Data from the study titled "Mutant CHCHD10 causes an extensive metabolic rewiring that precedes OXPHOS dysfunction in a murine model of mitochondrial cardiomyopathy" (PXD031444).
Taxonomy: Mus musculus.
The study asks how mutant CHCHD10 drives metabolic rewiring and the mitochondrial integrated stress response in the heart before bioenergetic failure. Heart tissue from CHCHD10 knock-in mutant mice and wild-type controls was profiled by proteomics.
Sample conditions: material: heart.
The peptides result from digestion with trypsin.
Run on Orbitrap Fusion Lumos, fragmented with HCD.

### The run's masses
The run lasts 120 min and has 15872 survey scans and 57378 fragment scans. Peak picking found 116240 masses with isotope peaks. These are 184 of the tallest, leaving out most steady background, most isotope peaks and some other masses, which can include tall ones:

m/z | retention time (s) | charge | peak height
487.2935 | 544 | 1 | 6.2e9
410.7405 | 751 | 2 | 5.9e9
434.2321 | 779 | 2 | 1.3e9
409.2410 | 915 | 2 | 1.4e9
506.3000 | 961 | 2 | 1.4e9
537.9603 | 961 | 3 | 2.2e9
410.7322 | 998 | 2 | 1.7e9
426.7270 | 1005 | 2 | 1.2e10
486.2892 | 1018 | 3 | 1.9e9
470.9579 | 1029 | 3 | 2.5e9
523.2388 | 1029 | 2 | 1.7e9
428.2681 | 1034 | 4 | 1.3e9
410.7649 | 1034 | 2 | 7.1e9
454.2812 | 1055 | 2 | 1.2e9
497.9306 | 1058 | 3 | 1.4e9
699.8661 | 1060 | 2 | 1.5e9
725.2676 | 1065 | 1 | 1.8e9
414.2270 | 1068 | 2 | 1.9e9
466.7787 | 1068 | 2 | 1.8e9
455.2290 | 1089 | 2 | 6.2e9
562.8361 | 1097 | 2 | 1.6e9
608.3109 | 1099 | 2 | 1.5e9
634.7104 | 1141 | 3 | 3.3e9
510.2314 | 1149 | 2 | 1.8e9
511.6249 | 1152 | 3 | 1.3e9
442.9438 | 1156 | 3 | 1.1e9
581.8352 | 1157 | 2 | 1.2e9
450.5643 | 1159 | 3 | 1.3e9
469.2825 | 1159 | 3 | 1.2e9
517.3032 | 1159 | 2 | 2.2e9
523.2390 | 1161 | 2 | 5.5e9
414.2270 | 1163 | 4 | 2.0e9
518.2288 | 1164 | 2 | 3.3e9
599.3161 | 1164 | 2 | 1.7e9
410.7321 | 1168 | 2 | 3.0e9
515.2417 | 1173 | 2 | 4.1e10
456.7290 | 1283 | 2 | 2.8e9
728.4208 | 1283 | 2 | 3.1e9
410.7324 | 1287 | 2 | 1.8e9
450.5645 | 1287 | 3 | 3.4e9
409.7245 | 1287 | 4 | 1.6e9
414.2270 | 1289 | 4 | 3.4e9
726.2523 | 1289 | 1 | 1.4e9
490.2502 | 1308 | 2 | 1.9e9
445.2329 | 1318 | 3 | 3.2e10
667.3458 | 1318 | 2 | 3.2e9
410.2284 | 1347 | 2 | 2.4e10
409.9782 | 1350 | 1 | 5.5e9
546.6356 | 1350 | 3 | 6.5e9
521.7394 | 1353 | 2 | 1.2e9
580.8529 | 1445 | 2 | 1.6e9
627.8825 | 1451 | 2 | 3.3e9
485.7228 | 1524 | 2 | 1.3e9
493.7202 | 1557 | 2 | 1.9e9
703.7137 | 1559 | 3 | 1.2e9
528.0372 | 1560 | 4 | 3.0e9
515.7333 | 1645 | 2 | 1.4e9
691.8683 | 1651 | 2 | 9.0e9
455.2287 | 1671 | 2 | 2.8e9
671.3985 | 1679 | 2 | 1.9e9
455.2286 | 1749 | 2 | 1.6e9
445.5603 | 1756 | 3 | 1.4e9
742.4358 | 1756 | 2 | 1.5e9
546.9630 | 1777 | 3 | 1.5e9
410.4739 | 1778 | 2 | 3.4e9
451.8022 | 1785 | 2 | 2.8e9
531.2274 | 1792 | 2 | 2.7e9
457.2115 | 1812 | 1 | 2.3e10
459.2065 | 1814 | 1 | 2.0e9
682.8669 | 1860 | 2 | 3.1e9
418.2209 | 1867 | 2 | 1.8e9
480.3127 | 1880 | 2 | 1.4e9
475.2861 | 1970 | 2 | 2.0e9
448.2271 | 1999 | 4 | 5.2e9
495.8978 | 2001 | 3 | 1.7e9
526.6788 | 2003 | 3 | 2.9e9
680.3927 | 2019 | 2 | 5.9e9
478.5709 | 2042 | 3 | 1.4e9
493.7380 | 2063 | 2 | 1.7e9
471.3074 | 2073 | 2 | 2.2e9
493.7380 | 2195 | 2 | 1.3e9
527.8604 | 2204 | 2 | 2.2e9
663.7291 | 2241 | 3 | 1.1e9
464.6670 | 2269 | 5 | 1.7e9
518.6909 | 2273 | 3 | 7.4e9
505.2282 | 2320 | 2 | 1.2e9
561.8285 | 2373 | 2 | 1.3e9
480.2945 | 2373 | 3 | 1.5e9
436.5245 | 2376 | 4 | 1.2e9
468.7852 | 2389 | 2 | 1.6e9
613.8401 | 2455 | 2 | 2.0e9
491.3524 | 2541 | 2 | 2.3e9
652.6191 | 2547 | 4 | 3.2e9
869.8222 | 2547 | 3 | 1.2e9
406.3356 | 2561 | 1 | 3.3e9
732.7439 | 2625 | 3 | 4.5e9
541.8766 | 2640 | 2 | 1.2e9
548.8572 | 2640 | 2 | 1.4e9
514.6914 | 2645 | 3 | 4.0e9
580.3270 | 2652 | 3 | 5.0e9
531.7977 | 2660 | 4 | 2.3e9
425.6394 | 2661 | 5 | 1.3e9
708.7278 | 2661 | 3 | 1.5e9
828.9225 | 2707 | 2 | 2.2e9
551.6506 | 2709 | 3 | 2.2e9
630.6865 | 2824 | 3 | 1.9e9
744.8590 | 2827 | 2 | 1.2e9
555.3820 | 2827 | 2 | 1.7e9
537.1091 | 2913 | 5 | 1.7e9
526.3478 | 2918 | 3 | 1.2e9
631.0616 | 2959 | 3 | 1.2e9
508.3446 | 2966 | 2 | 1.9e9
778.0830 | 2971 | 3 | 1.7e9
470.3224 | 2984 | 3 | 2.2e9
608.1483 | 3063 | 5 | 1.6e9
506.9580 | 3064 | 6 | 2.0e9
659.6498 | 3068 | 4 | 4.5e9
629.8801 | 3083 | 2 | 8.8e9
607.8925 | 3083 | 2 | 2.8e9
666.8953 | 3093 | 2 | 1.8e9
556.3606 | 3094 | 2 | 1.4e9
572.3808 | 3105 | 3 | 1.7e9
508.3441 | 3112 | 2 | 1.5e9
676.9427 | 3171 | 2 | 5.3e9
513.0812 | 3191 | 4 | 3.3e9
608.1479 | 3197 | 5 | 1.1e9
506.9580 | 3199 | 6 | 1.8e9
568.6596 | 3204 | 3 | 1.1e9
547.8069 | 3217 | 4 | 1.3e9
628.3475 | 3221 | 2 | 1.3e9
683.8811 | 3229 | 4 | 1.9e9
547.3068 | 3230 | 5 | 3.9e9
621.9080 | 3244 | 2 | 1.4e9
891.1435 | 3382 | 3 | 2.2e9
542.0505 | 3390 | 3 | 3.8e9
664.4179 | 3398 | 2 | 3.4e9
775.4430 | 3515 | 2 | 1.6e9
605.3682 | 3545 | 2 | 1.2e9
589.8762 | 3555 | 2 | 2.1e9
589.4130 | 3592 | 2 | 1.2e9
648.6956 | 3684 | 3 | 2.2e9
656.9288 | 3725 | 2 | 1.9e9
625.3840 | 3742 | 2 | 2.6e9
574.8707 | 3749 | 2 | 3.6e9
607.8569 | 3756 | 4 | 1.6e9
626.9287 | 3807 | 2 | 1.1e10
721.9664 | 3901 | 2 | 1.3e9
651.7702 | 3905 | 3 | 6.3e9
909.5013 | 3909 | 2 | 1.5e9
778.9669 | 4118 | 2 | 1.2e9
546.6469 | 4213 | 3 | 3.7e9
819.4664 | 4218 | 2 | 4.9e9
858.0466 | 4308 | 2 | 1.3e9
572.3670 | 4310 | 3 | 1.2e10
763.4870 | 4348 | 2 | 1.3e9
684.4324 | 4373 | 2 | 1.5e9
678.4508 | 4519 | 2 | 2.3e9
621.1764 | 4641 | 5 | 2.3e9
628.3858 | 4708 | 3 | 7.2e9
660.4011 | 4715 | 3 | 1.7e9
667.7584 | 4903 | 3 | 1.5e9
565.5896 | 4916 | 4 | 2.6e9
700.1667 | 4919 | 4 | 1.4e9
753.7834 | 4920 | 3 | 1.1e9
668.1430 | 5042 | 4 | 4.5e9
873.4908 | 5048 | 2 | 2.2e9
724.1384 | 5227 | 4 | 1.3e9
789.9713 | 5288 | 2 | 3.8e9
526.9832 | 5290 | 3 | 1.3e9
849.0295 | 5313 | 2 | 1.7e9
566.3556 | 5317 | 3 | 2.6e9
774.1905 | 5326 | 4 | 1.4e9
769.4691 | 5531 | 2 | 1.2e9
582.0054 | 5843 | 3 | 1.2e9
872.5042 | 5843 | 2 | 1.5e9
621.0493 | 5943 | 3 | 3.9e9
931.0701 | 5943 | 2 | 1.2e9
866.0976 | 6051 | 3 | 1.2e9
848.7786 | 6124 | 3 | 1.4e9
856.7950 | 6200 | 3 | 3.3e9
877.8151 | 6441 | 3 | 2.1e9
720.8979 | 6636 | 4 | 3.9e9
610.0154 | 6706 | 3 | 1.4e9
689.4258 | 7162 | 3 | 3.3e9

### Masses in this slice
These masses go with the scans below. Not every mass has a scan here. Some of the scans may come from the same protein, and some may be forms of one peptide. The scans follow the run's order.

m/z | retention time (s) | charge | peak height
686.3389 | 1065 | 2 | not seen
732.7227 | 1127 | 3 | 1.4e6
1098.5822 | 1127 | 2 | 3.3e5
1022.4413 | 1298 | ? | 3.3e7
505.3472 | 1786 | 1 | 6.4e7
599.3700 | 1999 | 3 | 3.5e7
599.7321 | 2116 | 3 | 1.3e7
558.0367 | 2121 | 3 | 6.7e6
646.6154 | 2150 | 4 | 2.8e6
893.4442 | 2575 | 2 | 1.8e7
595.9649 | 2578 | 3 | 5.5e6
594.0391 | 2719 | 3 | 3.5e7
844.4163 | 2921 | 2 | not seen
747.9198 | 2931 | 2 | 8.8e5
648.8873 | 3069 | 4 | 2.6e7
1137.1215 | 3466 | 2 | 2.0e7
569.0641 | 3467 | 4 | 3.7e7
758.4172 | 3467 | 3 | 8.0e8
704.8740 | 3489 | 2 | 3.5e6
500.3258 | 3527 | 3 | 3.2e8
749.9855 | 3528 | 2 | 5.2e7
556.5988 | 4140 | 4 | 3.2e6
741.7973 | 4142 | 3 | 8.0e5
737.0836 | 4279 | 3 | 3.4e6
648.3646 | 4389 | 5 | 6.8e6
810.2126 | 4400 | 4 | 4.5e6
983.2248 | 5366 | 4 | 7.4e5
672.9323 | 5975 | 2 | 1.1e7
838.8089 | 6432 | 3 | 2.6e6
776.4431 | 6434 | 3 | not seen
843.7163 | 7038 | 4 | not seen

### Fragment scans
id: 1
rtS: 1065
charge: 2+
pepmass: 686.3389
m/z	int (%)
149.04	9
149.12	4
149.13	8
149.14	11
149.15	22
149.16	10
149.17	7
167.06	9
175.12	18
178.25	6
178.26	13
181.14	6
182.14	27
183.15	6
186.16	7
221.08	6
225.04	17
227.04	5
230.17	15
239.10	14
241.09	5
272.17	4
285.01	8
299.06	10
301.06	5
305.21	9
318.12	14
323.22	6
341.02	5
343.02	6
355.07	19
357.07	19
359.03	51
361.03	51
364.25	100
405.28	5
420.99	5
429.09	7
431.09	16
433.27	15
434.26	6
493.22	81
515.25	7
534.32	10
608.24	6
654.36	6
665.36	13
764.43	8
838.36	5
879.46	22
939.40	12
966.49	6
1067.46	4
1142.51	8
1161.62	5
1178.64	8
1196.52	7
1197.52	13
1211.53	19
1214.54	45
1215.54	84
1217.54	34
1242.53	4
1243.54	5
Match: [TMTpro]-QTMVDSAC[Carbamidomethyl]R, almost certain
Annotated peaks: y1 at 175.12, y4 at 493.22, y5 at 608.24, y7 at 838.36, y8 at 939.40, b1 at 433.27, b2 at 534.32, b3 at 665.36, b4 at 764.43, b5 at 879.46, b6 at 966.49, y2-NH3 at 318.12, a1 at 405.28, intact tag at 305.21

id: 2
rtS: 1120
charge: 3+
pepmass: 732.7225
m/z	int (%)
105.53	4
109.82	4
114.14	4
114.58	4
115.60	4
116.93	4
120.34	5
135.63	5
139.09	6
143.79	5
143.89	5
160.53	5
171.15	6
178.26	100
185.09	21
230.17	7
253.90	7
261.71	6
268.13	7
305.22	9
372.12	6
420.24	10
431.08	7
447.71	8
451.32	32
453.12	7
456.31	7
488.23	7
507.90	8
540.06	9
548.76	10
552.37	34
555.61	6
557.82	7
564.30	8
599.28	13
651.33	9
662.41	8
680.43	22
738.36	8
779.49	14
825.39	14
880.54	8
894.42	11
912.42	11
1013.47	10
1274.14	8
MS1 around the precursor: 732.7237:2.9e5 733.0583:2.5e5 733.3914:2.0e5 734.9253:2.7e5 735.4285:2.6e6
Match: [TMTpro]-DGSSSSSTTTTTVQTK[TMTpro], almost certain
Annotated peaks: y1 at 451.32, y2 at 552.37, y3 at 680.43, y4 at 779.49, y5 at 880.54, b1 at 420.24, b3 at 564.30, b4 at 651.33, b5 at 738.36, b6 at 825.39, b7 at 912.42, b8 at 1013.47, b7-H2O at 894.42, intact tag at 305.22

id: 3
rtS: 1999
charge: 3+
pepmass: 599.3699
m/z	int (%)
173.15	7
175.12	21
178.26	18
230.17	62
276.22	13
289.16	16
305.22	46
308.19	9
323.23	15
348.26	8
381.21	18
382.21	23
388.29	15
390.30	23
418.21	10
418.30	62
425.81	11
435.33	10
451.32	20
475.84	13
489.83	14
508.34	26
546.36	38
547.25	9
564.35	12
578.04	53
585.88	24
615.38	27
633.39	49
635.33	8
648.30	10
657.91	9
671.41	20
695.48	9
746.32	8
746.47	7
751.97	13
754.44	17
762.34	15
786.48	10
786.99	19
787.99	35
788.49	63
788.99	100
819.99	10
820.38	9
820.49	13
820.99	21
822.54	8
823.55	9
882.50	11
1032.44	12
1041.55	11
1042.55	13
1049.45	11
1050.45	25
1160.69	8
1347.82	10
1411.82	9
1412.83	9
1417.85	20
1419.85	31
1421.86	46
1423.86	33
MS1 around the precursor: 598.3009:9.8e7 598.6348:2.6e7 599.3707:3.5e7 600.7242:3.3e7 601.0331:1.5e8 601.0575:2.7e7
Match: [TMTpro]-LK[TMTpro]QM[Oxidation]YGK[TMTpro], highly likely
Annotated peaks: y1 at 451.32, y2 at 508.34, y3 at 671.41, b1 at 418.30, b2++ at 425.81, b3++ at 489.83, y4-CH4SO at 754.44, y5-CH4SO at 882.50, a1 at 390.30, precursor-CH4SO+++ at 578.04, intact tag at 305.22

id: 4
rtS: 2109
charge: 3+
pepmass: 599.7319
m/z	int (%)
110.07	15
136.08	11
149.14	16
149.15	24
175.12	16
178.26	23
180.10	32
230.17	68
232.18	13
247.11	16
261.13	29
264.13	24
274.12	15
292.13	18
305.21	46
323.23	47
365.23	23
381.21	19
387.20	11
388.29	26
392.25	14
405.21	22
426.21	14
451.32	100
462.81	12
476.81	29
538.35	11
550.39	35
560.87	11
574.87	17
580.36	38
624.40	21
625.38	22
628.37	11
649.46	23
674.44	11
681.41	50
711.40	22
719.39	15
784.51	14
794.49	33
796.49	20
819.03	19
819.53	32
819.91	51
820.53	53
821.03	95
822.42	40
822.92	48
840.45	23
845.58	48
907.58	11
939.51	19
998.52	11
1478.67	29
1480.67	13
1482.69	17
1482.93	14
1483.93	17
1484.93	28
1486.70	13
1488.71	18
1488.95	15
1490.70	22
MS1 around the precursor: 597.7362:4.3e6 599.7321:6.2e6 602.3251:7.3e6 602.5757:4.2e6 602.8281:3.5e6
Match: [TMTpro]-SQK[TMTpro]PVVVK[TMTpro], almost certain
Annotated peaks: y1 at 451.32, y2 at 550.39, y3 at 649.46, y5 at 845.58, b1 at 392.25, b3++ at 476.81, b5++ at 574.87, b6++ at 624.40, intact tag at 305.21

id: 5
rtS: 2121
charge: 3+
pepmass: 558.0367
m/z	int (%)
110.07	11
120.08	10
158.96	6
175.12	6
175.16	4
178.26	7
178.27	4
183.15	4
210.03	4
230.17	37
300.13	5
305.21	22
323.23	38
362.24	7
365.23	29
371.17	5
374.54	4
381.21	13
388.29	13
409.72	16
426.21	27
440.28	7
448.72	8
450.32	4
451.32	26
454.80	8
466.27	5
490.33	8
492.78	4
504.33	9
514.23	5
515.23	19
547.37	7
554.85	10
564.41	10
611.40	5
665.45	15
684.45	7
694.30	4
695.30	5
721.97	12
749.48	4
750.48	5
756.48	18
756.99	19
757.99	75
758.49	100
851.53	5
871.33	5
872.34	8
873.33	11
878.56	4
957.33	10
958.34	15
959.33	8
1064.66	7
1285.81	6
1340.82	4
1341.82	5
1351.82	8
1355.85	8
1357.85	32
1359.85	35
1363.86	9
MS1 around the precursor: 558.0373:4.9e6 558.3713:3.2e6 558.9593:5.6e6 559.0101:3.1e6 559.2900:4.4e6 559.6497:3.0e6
Match: [TMTpro]-GK[TMTpro]NVTLK[TMTpro], highly likely
Annotated peaks: y1 at 451.32, y2 at 564.41, y3 at 665.45, y5 at 878.56, b1 at 362.24, b3++ at 454.80, b4++ at 504.33, b5++ at 554.85, b6++ at 611.40, intact tag at 305.21

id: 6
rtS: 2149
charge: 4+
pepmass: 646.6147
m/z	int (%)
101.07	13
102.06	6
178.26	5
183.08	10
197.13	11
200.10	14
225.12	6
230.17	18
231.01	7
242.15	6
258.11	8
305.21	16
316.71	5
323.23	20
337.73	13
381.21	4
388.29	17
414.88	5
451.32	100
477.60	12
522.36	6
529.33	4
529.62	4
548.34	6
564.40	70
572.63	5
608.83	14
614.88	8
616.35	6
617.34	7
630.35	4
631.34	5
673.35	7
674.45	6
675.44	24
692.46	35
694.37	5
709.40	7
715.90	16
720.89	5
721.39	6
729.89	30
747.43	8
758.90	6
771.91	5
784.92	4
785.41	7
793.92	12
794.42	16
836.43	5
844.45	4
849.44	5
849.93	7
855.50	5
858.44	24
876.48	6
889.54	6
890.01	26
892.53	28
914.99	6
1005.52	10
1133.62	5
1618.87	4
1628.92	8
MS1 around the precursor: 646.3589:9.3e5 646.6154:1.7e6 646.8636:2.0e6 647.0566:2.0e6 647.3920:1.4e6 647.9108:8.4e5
Match: unknown

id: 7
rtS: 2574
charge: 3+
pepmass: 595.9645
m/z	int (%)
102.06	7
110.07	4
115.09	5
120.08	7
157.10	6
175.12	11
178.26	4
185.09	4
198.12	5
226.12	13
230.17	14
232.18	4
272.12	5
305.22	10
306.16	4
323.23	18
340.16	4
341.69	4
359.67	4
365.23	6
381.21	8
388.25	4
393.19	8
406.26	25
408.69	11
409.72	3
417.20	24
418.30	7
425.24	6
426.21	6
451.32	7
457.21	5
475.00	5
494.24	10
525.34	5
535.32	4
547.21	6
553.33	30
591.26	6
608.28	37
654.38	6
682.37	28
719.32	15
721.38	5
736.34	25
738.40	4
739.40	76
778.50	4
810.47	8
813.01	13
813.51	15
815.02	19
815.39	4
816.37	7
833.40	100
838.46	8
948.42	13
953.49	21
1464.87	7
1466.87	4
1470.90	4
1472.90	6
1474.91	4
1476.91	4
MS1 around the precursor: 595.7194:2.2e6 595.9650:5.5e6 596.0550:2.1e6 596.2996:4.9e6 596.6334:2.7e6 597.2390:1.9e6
Match: [TMTpro]-TFEGVDPQNTSMR, almost certain
Annotated peaks: y1 at 175.12, y2 at 306.16, y3 at 393.19, y4 at 494.24, y5 at 608.28, y6 at 736.34, y7 at 833.40, y7++ at 417.20, y8 at 948.42, b1 at 406.26, b2 at 553.33, b3 at 682.37, b4 at 739.40, b5 at 838.46, b6 at 953.49, y5-NH3 at 591.26, y6-NH3 at 719.32, y6-H2O++ at 359.67, y7-H2O at 815.39, y7-NH3 at 816.37, y7-NH3++ at 408.69, b2-H2O at 535.32, b4-H2O at 721.38, a2 at 525.34, a3 at 654.38, a5 at 810.47, int(GV) at 157.10, int(PQ-CO) at 198.12, int(PQ) at 226.12, int(GVD) at 272.12, int(PQN) at 340.16, imm E at 102.06, imm F at 120.08, intact tag at 305.22

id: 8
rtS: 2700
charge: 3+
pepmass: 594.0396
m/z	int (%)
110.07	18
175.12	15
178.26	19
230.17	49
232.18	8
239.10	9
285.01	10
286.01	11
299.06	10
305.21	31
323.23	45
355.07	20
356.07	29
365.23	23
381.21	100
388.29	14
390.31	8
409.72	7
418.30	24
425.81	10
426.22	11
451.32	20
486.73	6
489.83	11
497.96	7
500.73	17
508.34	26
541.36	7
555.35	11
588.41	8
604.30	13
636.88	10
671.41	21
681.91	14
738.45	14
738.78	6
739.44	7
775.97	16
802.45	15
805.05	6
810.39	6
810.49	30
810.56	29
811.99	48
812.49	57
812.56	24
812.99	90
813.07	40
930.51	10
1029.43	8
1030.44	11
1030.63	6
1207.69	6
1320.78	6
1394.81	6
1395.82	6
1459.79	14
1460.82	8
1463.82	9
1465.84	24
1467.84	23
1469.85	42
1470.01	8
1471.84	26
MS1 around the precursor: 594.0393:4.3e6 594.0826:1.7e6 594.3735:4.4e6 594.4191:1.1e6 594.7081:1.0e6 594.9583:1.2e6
Against scan 3, this peptide measures about 15.99 Da lighter. Recurring here: scan 3's b1, b2++, b3++, y1, y2 and y3.
Match: [TMTpro]-LK[TMTpro]QMYGK[TMTpro], highly likely
Annotated peaks: y1 at 451.32, y2 at 508.34, y3 at 671.41, y4 at 802.45, y5 at 930.51, y6++ at 681.91, b1 at 418.30, b2++ at 425.81, b3++ at 489.83, b4++ at 555.35, b5++ at 636.88, a1 at 390.31, intact tag at 305.21

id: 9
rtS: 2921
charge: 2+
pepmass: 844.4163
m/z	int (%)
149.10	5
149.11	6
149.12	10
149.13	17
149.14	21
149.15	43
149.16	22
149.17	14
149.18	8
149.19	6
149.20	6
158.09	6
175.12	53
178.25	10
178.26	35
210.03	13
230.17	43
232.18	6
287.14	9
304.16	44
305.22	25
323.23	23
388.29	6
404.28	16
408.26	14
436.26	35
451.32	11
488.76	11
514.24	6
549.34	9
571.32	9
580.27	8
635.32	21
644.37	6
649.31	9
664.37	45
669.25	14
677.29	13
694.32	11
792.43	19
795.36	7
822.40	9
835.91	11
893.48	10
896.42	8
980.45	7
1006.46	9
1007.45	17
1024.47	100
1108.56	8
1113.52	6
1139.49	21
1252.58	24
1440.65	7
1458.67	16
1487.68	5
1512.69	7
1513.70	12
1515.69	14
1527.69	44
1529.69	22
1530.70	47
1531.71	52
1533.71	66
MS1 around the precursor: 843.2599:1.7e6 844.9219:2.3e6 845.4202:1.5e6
Match: [TMTpro]-MLDQTTNFEER, almost certain
Annotated peaks: y1 at 175.12, y2 at 304.16, y4 at 580.27, y5 at 694.32, y6 at 795.36, y7 at 896.42, y8 at 1024.47, y9 at 1139.49, y10 at 1252.58, b1 at 436.26, b2 at 549.34, b3 at 664.37, b4 at 792.43, b5 at 893.48, b7 at 1108.56, b10 at 1513.70, y1-NH3 at 158.09, y2-NH3 at 287.14, y5-NH3 at 677.29, y8-H2O at 1006.46, y8-NH3 at 1007.45, a1 at 408.26, precursor-NH3++ at 835.91, intact tag at 305.22

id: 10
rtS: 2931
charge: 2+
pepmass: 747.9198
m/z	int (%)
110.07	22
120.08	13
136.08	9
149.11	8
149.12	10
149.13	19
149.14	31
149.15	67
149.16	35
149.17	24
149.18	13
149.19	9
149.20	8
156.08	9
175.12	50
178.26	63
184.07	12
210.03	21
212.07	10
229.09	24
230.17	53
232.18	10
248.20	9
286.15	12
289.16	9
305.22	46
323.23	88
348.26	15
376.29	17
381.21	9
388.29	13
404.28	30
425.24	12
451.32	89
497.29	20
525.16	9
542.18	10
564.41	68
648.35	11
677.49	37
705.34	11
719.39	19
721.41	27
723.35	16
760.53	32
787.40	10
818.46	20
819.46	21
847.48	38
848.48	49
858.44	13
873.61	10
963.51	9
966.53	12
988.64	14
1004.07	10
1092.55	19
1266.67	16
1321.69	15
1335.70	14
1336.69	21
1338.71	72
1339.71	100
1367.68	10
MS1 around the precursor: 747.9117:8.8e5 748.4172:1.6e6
Match: [TMTpro]-VEDAVFVQQR, highly likely
Annotated peaks: y1 at 175.12, y7 at 847.48, b1 at 404.28, b3 at 648.35, b4 at 719.39, b5 at 818.46, y2-NH3 at 286.15, a1 at 376.29, imm F at 120.08, intact tag at 305.22, b5 isotope at 819.46

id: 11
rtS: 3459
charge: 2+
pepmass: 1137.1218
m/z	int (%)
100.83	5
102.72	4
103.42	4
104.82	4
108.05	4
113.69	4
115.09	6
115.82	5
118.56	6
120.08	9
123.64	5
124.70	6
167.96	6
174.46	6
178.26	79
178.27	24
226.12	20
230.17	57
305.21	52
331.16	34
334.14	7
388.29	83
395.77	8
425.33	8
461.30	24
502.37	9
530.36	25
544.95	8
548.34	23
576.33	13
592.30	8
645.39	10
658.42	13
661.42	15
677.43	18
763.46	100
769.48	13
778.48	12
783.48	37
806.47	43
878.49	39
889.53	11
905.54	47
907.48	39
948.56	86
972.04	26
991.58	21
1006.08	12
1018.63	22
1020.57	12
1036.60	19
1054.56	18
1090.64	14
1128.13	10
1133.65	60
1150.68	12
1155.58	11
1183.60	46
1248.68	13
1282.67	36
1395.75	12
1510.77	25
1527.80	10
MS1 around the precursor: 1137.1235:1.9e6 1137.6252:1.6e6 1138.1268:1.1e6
Match: FDDPK[TMTpro]FEVIDK[TMTpro]PQS, almost certain
Annotated peaks: y3 at 331.16, y4 at 763.46, y5 at 878.49, y6 at 991.58, y7 at 1090.64, y11++ at 948.56, y12++ at 1006.08, b5 at 907.48, b6 at 1054.56, b7 at 1183.60, b7++ at 592.30, b8 at 1282.67, b9 at 1395.75, b10 at 1510.77, b11++ at 972.04, b12++ at 1020.57, precursor-H2O++ at 1128.13, int(DPK[TMTpro]) at 645.39, int(K[TMTpro]PQ) at 658.42, int(IDK[TMTpro]) at 661.42, int(PK[TMTpro]F) at 677.43, int(PK[TMTpro]FE) at 806.47, int(PK[TMTpro]FEV) at 905.54, int(PK[TMTpro]FEVI) at 1018.63, imm F at 120.08, intact tag at 305.21

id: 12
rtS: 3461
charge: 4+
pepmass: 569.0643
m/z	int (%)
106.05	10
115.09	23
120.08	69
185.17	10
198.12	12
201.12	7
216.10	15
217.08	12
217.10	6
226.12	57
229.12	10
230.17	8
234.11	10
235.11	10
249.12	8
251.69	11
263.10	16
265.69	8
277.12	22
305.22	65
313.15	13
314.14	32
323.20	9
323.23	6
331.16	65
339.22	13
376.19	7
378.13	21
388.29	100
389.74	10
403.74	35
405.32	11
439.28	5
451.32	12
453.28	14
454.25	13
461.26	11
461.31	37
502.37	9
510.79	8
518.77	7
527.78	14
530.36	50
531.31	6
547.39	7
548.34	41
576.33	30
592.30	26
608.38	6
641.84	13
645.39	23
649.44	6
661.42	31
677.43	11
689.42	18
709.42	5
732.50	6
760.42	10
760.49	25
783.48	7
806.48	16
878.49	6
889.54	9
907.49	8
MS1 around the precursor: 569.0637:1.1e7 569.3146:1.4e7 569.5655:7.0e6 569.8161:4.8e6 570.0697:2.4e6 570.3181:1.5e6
The same neutral mass as scan 11, at another charge and at about the same time. Recurring here: that scan's b5, b7++, y3 and y5.
Match: FDDPK[TMTpro]FEVIDK[TMTpro]PQS, almost certain
Annotated peaks: y1 at 106.05, y2 at 234.11, y3 at 331.16, y5 at 878.49, b2 at 263.10, b3 at 378.13, b5 at 907.49, b5++ at 454.25, b6++ at 527.78, b7++ at 592.30, b8++ at 641.84, y2-H2O at 216.10, y2-NH3 at 217.08, y3-H2O at 313.15, y3-NH3 at 314.14, a2 at 235.11, int(FEV) at 376.19, int(DPK[TMTpro]) at 645.39, int(IDK[TMTpro]) at 661.42, int(PK[TMTpro]F) at 677.43, int(K[TMTpro]FE) at 709.42, int(DDPK[TMTpro]) at 760.42, int(VIDK[TMTpro]) at 760.49, int(PK[TMTpro]FE) at 806.48, imm F at 120.08, intact tag at 305.22

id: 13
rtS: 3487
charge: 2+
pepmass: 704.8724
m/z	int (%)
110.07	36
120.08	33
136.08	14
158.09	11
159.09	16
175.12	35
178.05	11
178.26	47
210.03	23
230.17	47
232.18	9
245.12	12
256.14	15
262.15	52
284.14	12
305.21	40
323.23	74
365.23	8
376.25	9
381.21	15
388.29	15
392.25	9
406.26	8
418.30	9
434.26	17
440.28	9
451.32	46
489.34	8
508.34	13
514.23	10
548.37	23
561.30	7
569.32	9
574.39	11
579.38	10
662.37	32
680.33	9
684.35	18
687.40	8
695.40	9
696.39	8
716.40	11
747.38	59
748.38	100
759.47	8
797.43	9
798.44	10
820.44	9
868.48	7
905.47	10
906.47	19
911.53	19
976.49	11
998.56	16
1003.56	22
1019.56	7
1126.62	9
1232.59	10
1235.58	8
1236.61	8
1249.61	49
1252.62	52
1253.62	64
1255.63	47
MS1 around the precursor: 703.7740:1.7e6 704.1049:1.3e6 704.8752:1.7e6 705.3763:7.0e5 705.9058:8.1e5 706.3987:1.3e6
Match: [TMTpro]-ELDWGIESR, almost certain
Annotated peaks: y1 at 175.12, y2 at 262.15, y5 at 561.30, y6 at 747.38, b1 at 434.26, b3 at 662.37, b5 at 905.47, y1-NH3 at 158.09, y2-NH3 at 245.12, a1 at 406.26, imm W at 159.09, intact tag at 305.21

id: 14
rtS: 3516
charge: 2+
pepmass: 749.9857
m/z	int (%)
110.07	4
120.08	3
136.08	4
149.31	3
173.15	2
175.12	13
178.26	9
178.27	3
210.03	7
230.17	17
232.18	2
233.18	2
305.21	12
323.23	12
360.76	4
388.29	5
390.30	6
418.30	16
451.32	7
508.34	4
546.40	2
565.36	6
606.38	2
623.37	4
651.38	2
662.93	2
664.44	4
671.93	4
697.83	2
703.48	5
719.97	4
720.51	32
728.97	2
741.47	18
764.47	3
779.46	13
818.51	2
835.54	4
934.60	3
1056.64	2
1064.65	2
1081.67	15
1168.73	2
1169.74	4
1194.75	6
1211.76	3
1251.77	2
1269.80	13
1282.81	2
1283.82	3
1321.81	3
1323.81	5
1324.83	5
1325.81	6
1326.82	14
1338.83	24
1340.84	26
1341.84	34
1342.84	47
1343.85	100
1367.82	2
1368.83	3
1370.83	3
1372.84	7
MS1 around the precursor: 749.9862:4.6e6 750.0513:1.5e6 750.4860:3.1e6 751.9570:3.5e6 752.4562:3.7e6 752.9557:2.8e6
Match: [TMTpro]-LFVDK[TMTpro]IR, almost certain
Annotated peaks: y1 at 175.12, y3 at 720.51, y4 at 835.54, y5 at 934.60, y6 at 1081.67, b1 at 418.30, b2 at 565.36, b3 at 664.44, b4 at 779.46, b5 at 1211.76, b5++ at 606.38, b6++ at 662.93, y3-NH3 at 703.48, y4-NH3 at 818.51, y6-NH3 at 1064.65, b5-NH3 at 1194.75, a1 at 390.30, precursor-NH3++ at 741.47, imm F at 120.08, intact tag at 305.21

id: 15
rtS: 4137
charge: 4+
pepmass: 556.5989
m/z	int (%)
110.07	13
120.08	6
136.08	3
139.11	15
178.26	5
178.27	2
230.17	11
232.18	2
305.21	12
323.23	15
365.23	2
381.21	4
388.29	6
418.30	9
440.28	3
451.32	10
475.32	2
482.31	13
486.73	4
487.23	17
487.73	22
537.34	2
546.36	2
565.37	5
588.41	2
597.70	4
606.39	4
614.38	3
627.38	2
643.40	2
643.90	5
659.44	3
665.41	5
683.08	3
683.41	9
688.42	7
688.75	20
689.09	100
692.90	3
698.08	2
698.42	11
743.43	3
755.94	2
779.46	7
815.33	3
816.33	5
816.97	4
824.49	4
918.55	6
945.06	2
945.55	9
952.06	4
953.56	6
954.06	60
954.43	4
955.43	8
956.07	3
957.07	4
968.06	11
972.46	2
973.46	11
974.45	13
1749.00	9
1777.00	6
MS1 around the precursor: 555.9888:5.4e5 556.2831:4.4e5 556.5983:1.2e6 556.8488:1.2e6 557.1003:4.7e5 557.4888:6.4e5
Relative to scan 14, this peptide measures about 724.41 Da heavier. Shared peaks include scan 14's b1, b2, b4 and b5++.
Match: [TMTpro]-LFVDK[TMTpro]IREYK[TMTpro], highly likely
Annotated peaks: y1 at 451.32, y2 at 614.38, y3 at 743.43, y6+++ at 482.31, b1 at 418.30, b2 at 565.37, b4 at 779.46, b5++ at 606.39, b8+++ at 537.34, imm F at 120.08, imm Y at 136.08, intact tag at 305.21

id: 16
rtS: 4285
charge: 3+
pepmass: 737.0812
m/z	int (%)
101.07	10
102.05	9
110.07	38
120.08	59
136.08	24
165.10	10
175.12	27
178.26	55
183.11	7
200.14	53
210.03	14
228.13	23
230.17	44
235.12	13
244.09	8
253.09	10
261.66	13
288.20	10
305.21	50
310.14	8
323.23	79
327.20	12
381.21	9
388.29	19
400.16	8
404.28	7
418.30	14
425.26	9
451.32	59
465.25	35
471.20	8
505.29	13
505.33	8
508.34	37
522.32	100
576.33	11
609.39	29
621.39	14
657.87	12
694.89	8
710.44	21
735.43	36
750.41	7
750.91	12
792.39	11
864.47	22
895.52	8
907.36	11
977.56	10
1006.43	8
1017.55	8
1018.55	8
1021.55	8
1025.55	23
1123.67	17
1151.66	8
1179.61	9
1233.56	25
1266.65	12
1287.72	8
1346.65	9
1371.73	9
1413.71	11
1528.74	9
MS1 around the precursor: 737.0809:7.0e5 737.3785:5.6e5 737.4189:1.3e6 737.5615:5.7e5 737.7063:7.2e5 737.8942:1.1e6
Match: [TMTpro]-LREMFGLYGQTTGK[TMTpro], almost certain
Annotated peaks: y1 at 451.32, y2 at 508.34, y3 at 609.39, y4 at 710.44, y6 at 895.52, b1 at 418.30, b7 at 1151.66, b7++ at 576.33, b8++ at 657.87, b9 at 1371.73, b10++ at 750.41, b6-NH3 at 1021.55, a7 at 1123.67, imm Q at 101.07, imm E at 102.05, imm F at 120.08, imm Y at 136.08, intact tag at 305.21, b10++ isotope at 750.91

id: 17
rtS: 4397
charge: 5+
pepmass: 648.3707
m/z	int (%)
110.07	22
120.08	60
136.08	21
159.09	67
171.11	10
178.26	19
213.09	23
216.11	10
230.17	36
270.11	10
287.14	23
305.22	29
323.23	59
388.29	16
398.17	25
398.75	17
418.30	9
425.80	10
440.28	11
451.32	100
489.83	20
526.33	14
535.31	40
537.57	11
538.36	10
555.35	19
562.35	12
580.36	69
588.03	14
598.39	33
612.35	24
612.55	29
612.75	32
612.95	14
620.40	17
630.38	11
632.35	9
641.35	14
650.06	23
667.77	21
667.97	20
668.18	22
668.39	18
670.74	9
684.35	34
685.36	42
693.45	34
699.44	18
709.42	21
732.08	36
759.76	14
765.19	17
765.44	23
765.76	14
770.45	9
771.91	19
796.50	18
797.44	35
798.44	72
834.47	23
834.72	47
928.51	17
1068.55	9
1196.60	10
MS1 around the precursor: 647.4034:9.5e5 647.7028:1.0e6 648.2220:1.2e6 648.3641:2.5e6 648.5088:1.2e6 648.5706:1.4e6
Relative to scan 8, the neutral mass is about 1457.72 Da heavier. Recurring here: that scan's b1, b2++, b3++, b4++ and y1.
Match: [TMTpro]-LK[TMTpro]QMYGK[TMTpro]GEMDTFPTFK[TMTpro], almost certain
Annotated peaks: y1 at 451.32, y2 at 598.39, y3 at 699.44, y4 at 796.50, y4++ at 398.75, b1 at 418.30, b2++ at 425.80, b3++ at 489.83, b4++ at 555.35, b7+++ at 588.03, b9+++ at 650.06, b11+++ at 732.08, b12+++ at 765.76, imm F at 120.08, imm Y at 136.08, intact tag at 305.22

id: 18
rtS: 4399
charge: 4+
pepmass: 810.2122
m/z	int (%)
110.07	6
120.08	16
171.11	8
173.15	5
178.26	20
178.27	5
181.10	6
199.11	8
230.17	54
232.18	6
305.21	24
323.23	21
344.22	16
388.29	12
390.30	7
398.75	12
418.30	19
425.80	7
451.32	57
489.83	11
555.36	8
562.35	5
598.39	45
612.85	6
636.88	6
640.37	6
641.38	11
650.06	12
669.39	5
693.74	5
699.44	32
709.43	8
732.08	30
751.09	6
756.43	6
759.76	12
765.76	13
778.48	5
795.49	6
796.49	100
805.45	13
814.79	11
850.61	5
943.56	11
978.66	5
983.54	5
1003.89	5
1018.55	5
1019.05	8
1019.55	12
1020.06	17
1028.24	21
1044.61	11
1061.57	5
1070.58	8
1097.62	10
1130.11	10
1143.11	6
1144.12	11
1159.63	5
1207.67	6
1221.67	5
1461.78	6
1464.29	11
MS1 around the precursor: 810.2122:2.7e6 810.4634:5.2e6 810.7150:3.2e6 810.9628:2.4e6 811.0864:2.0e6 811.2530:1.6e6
Same neutral mass as scan 17, in a different charge state and at about the same time. Shared peaks include that scan's b9+++, b11+++, b12+++, y1, y2, y3, y4 and y4++.
Match: [TMTpro]-LK[TMTpro]QMYGK[TMTpro]GEMDTFPTFK[TMTpro], almost certain
Annotated peaks: y1 at 451.32, y2 at 598.39, y3 at 699.44, y4 at 796.49, y4++ at 398.75, y5 at 943.56, y6 at 1044.61, y7 at 1159.63, y12++ at 983.54, b1 at 418.30, b2 at 850.61, b2++ at 425.80, b3 at 978.66, b3++ at 489.83, b4++ at 555.36, b5++ at 636.88, b9+++ at 650.06, b10+++ at 693.74, b11++ at 1097.62, b11+++ at 732.08, b12+++ at 765.76, b13++ at 1221.67, b13+++ at 814.79, y4-H2O at 778.48, a1 at 390.30, int(PT-CO) at 171.11, int(PT-H2O) at 181.10, int(PT) at 199.11, imm F at 120.08, intact tag at 305.21

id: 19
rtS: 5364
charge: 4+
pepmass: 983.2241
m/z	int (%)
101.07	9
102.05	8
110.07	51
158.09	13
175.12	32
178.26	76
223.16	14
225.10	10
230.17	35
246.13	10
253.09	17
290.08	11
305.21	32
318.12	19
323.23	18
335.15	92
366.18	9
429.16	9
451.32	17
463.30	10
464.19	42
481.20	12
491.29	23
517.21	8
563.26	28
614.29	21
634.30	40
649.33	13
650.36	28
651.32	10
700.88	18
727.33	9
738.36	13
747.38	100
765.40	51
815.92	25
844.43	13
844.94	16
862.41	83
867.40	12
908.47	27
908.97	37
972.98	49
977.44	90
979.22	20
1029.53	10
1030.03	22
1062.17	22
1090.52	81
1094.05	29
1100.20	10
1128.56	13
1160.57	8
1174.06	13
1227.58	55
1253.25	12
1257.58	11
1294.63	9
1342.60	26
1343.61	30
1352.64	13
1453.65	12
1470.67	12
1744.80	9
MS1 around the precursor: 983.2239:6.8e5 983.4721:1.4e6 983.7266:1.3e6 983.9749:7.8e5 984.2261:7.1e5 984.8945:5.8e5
Match: [TMTpro]-WC[Carbamidomethyl]SEK[TMTpro]TETGQELEC[Carbamidomethyl]LQDHLDDLAVEC[Carbamidomethyl]R, almost certain
Annotated peaks: y1 at 175.12, y2 at 335.15, y3 at 464.19, y4 at 563.26, y5 at 634.30, y6 at 747.38, y7 at 862.41, y8 at 977.44, y9 at 1090.52, y10 at 1227.58, y10++ at 614.29, y11 at 1342.60, y12 at 1470.67, b1 at 491.29, b3 at 738.36, b4 at 867.40, b5++ at 650.36, b6++ at 700.88, b7++ at 765.40, b8++ at 815.92, b9++ at 844.43, b10++ at 908.47, b11++ at 972.98, b12++ at 1029.53, b13++ at 1094.05, b14++ at 1174.06, b16++ at 1294.63, y1-NH3 at 158.09, y2-NH3 at 318.12, y12-NH3 at 1453.65, y12-NH3++ at 727.33, a1 at 463.30, int(DH-CO) at 225.10, int(DH) at 253.09, int(EC[Carbamidomethyl]) at 290.08, int(DHL) at 366.18, int(DHLD) at 481.20, int(C[Carbamidomethyl]LQD) at 517.21, imm Q at 101.07, imm E at 102.05, imm H at 110.07, intact tag at 305.21, b9++ isotope at 844.94, b10++ isotope at 908.97, b12++ isotope at 1030.03, y11 isotope at 1343.61

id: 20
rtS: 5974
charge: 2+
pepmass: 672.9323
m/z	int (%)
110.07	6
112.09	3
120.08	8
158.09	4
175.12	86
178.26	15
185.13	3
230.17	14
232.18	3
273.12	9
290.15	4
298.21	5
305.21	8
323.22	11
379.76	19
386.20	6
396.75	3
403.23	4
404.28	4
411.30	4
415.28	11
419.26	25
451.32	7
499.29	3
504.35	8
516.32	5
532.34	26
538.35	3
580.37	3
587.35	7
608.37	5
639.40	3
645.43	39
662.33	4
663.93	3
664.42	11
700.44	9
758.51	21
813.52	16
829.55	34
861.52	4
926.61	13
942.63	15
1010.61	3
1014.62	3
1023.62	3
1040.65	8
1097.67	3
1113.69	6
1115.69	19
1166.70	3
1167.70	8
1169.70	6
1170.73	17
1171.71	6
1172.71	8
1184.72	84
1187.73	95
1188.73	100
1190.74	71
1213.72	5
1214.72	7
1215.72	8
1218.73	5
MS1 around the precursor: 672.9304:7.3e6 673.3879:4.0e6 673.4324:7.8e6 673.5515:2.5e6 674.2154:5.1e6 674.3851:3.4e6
Match: [TMTpro]-NIIIALIDR, almost certain
Annotated peaks: y1 at 175.12, y2 at 290.15, y3 at 403.23, y4 at 516.32, y5 at 587.35, y6 at 700.44, y7 at 813.52, y8 at 926.61, b1 at 419.26, b2 at 532.34, b3 at 645.43, b4 at 758.51, b5 at 829.55, b6 at 942.63, y1-NH3 at 158.09, y2-NH3 at 273.12, y3-NH3 at 386.20, y4-NH3 at 499.29, a2 at 504.35, precursor-H2O++ at 663.93, precursor-NH3++ at 664.42, int(IIA) at 298.21, int(IIIA) at 411.30, imm R-NH3 at 112.09, intact tag at 305.21

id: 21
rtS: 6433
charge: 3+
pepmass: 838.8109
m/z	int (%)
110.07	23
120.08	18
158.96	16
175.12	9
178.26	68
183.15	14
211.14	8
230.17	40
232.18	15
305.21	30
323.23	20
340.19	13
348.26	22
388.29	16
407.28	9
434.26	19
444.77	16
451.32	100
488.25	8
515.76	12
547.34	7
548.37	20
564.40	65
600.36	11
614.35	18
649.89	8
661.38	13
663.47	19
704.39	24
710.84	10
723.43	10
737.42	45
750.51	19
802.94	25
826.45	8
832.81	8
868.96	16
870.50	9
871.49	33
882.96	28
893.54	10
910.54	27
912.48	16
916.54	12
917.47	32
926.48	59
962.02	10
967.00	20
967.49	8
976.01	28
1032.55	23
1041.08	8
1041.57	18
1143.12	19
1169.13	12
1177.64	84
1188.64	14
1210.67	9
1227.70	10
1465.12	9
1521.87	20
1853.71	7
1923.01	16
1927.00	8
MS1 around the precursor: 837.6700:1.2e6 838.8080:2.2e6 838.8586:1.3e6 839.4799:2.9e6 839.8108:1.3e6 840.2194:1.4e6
Match: [TMTpro]-ELNARPLEVFMC[Carbamidomethyl]SVLK[TMTpro], almost certain
Annotated peaks: y1 at 451.32, y2 at 564.40, y3 at 663.47, y4 at 750.51, y5 at 910.54, y6 at 1041.57, y7 at 1188.64, y15++ at 1041.08, b1 at 434.26, b2 at 547.34, b3 at 661.38, b5++ at 444.77, b8 at 1227.70, b8++ at 614.35, b10++ at 737.42, b11++ at 802.94, b12++ at 882.96, b13++ at 926.48, b14++ at 976.01, b15++ at 1032.55, b5-NH3 at 871.49, b8-NH3 at 1210.67, b13-H2O++ at 917.47, b14-H2O++ at 967.00, precursor-H2O+++ at 832.81, int(PL-CO) at 183.15, int(PL) at 211.14, int(PLE) at 340.19, imm F at 120.08, intact tag at 305.21

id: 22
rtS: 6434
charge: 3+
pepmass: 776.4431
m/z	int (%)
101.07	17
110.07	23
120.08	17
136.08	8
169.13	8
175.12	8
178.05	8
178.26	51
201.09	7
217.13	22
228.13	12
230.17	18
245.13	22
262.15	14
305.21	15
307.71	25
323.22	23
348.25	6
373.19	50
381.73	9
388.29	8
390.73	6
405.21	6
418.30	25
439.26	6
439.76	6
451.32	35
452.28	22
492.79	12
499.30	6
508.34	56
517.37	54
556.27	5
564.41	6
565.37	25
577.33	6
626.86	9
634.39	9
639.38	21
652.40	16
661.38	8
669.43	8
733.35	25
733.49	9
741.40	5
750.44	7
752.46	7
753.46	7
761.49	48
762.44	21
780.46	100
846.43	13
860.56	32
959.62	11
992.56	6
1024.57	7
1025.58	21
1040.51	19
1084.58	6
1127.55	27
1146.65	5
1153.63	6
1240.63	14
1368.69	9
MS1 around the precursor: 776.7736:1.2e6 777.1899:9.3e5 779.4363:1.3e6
Match: [TMTpro]-LVPFVVQLSGHLAQETER, almost certain
Annotated peaks: y1 at 175.12, y3 at 405.21, y6 at 733.35, y7 at 846.43, y9 at 1040.51, y10 at 1127.55, y11 at 1240.63, y12 at 1368.69, b1 at 418.30, b2 at 517.37, b4 at 761.49, b5 at 860.56, b6 at 959.62, a4 at 733.49, imm Q at 101.07, imm H at 110.07, imm F at 120.08, intact tag at 305.21

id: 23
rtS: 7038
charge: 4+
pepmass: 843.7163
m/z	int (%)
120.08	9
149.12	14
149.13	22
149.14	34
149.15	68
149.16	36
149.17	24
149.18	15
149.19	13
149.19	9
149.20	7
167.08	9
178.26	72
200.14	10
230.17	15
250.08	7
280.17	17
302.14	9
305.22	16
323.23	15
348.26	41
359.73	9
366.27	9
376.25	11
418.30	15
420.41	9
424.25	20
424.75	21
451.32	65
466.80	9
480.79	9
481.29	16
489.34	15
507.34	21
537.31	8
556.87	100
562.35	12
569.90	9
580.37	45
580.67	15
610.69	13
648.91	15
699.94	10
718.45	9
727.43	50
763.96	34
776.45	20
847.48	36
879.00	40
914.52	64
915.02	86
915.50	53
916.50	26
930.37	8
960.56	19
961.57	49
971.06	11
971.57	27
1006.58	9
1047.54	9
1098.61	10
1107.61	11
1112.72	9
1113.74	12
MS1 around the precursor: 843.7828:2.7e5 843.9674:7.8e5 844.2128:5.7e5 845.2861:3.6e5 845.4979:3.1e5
Match: [TMTpro]-IYK[TMTpro]VPSTETEALASNLMGMFEK[TMTpro], almost certain
Annotated peaks: y1 at 451.32, y3 at 727.43, b1 at 418.30, b3++ at 507.34, b4 at 1112.72, b4++ at 556.87, b6++ at 648.91, b8++ at 763.96, b10++ at 879.00, b11++ at 914.52, b12++ at 971.06, b13++ at 1006.58, y2-H2O at 562.35, b15-NH3++ at 1098.61, int(TEA) at 302.14, imm F at 120.08, intact tag at 305.22, b11++ isotope at 915.02

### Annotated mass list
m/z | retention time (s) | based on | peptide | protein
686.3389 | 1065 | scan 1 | [TMTpro]-QTMVDSAC[Carbamidomethyl]R | Vwf
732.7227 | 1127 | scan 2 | [TMTpro]-DGSSSSSTTTTTVQTK[TMTpro] | Smtn
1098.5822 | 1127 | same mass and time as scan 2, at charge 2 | [TMTpro]-DGSSSSSTTTTTVQTK[TMTpro] | Smtn
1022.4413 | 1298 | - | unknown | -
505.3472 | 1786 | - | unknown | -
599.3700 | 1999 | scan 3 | [TMTpro]-LK[TMTpro]QM[Oxidation]YGK[TMTpro] | Atp5pf
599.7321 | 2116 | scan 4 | [TMTpro]-SQK[TMTpro]PVVVK[TMTpro] | Rpl28
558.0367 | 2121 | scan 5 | [TMTpro]-GK[TMTpro]NVTLK[TMTpro] | Nap1l1
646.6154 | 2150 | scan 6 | unknown | -
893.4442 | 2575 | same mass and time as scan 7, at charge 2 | [TMTpro]-TFEGVDPQNTSMR | Gdi1
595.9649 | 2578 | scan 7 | [TMTpro]-TFEGVDPQNTSMR | Gdi1
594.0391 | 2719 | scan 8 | [TMTpro]-LK[TMTpro]QMYGK[TMTpro] | Atp5pf
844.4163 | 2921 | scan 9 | [TMTpro]-MLDQTTNFEER | Smtn
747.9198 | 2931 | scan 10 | [TMTpro]-VEDAVFVQQR | Vwf
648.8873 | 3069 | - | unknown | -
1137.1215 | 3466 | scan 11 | FDDPK[TMTpro]FEVIDK[TMTpro]PQS | Atp5pf
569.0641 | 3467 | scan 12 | FDDPK[TMTpro]FEVIDK[TMTpro]PQS | Atp5pf
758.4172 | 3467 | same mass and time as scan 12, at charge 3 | FDDPK[TMTpro]FEVIDK[TMTpro]PQS | Atp5pf
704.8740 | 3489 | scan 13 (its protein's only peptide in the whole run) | [TMTpro]-ELDWGIESR | Card19 (rests on one peptide)
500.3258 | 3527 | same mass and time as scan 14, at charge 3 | [TMTpro]-LFVDK[TMTpro]IR | Atp5pf
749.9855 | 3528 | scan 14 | [TMTpro]-LFVDK[TMTpro]IR | Atp5pf
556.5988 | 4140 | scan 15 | [TMTpro]-LFVDK[TMTpro]IREYK[TMTpro] | Atp5pf
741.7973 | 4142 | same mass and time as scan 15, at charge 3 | [TMTpro]-LFVDK[TMTpro]IREYK[TMTpro] | Atp5pf
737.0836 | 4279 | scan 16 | [TMTpro]-LREMFGLYGQTTGK[TMTpro] | Sar1b
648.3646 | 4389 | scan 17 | [TMTpro]-LK[TMTpro]QMYGK[TMTpro]GEMDTFPTFK[TMTpro] | Atp5pf
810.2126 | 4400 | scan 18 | [TMTpro]-LK[TMTpro]QMYGK[TMTpro]GEMDTFPTFK[TMTpro] | Atp5pf
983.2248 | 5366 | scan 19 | [TMTpro]-WC[Carbamidomethyl]SEK[TMTpro]TETGQELEC[Carbamidomethyl]LQDHLDDLAVEC[Carbamidomethyl]R | Glg1
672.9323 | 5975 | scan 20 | [TMTpro]-NIIIALIDR | Vps35
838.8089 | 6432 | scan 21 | [TMTpro]-ELNARPLEVFMC[Carbamidomethyl]SVLK[TMTpro] | Sar1b
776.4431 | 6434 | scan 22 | [TMTpro]-LVPFVVQLSGHLAQETER | Apoa4
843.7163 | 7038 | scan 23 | [TMTpro]-IYK[TMTpro]VPSTETEALASNLMGMFEK[TMTpro] | Gdi1

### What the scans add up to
- Scans 1 and 10: 2 peptides of von Willebrand factor (Vwf, Q8CIZ8). These scans cover residues 1053-1061 and 2536-2545 of its 2813 residues.
- Scans 2 and 9: 2 peptides of Smoothelin (Smtn, Q9D7A0). These scans cover residues 194-204 and 220-235 of its 446 residues.
- Scans 3, 8, 11, 12, 14, 15, 17 and 18: 5 peptides of ATP synthase peripheral stalk subunit F6, mitochondrial (Atp5pf, P97450). These scans cover residues 42-51 and 78-108 of its 108 residues.
- Scans 7 and 23: 2 peptides of Rab GDP dissociation inhibitor alpha (Gdi1, P50396). These scans cover residues 116-137 and 157-169 of its 447 residues.
- Scans 16 and 21: 2 peptides of Small COPII coat GTPase SAR1B (Sar1b, Q9CQC9). These scans cover residues 147-160 and 167-182 of its 198 residues.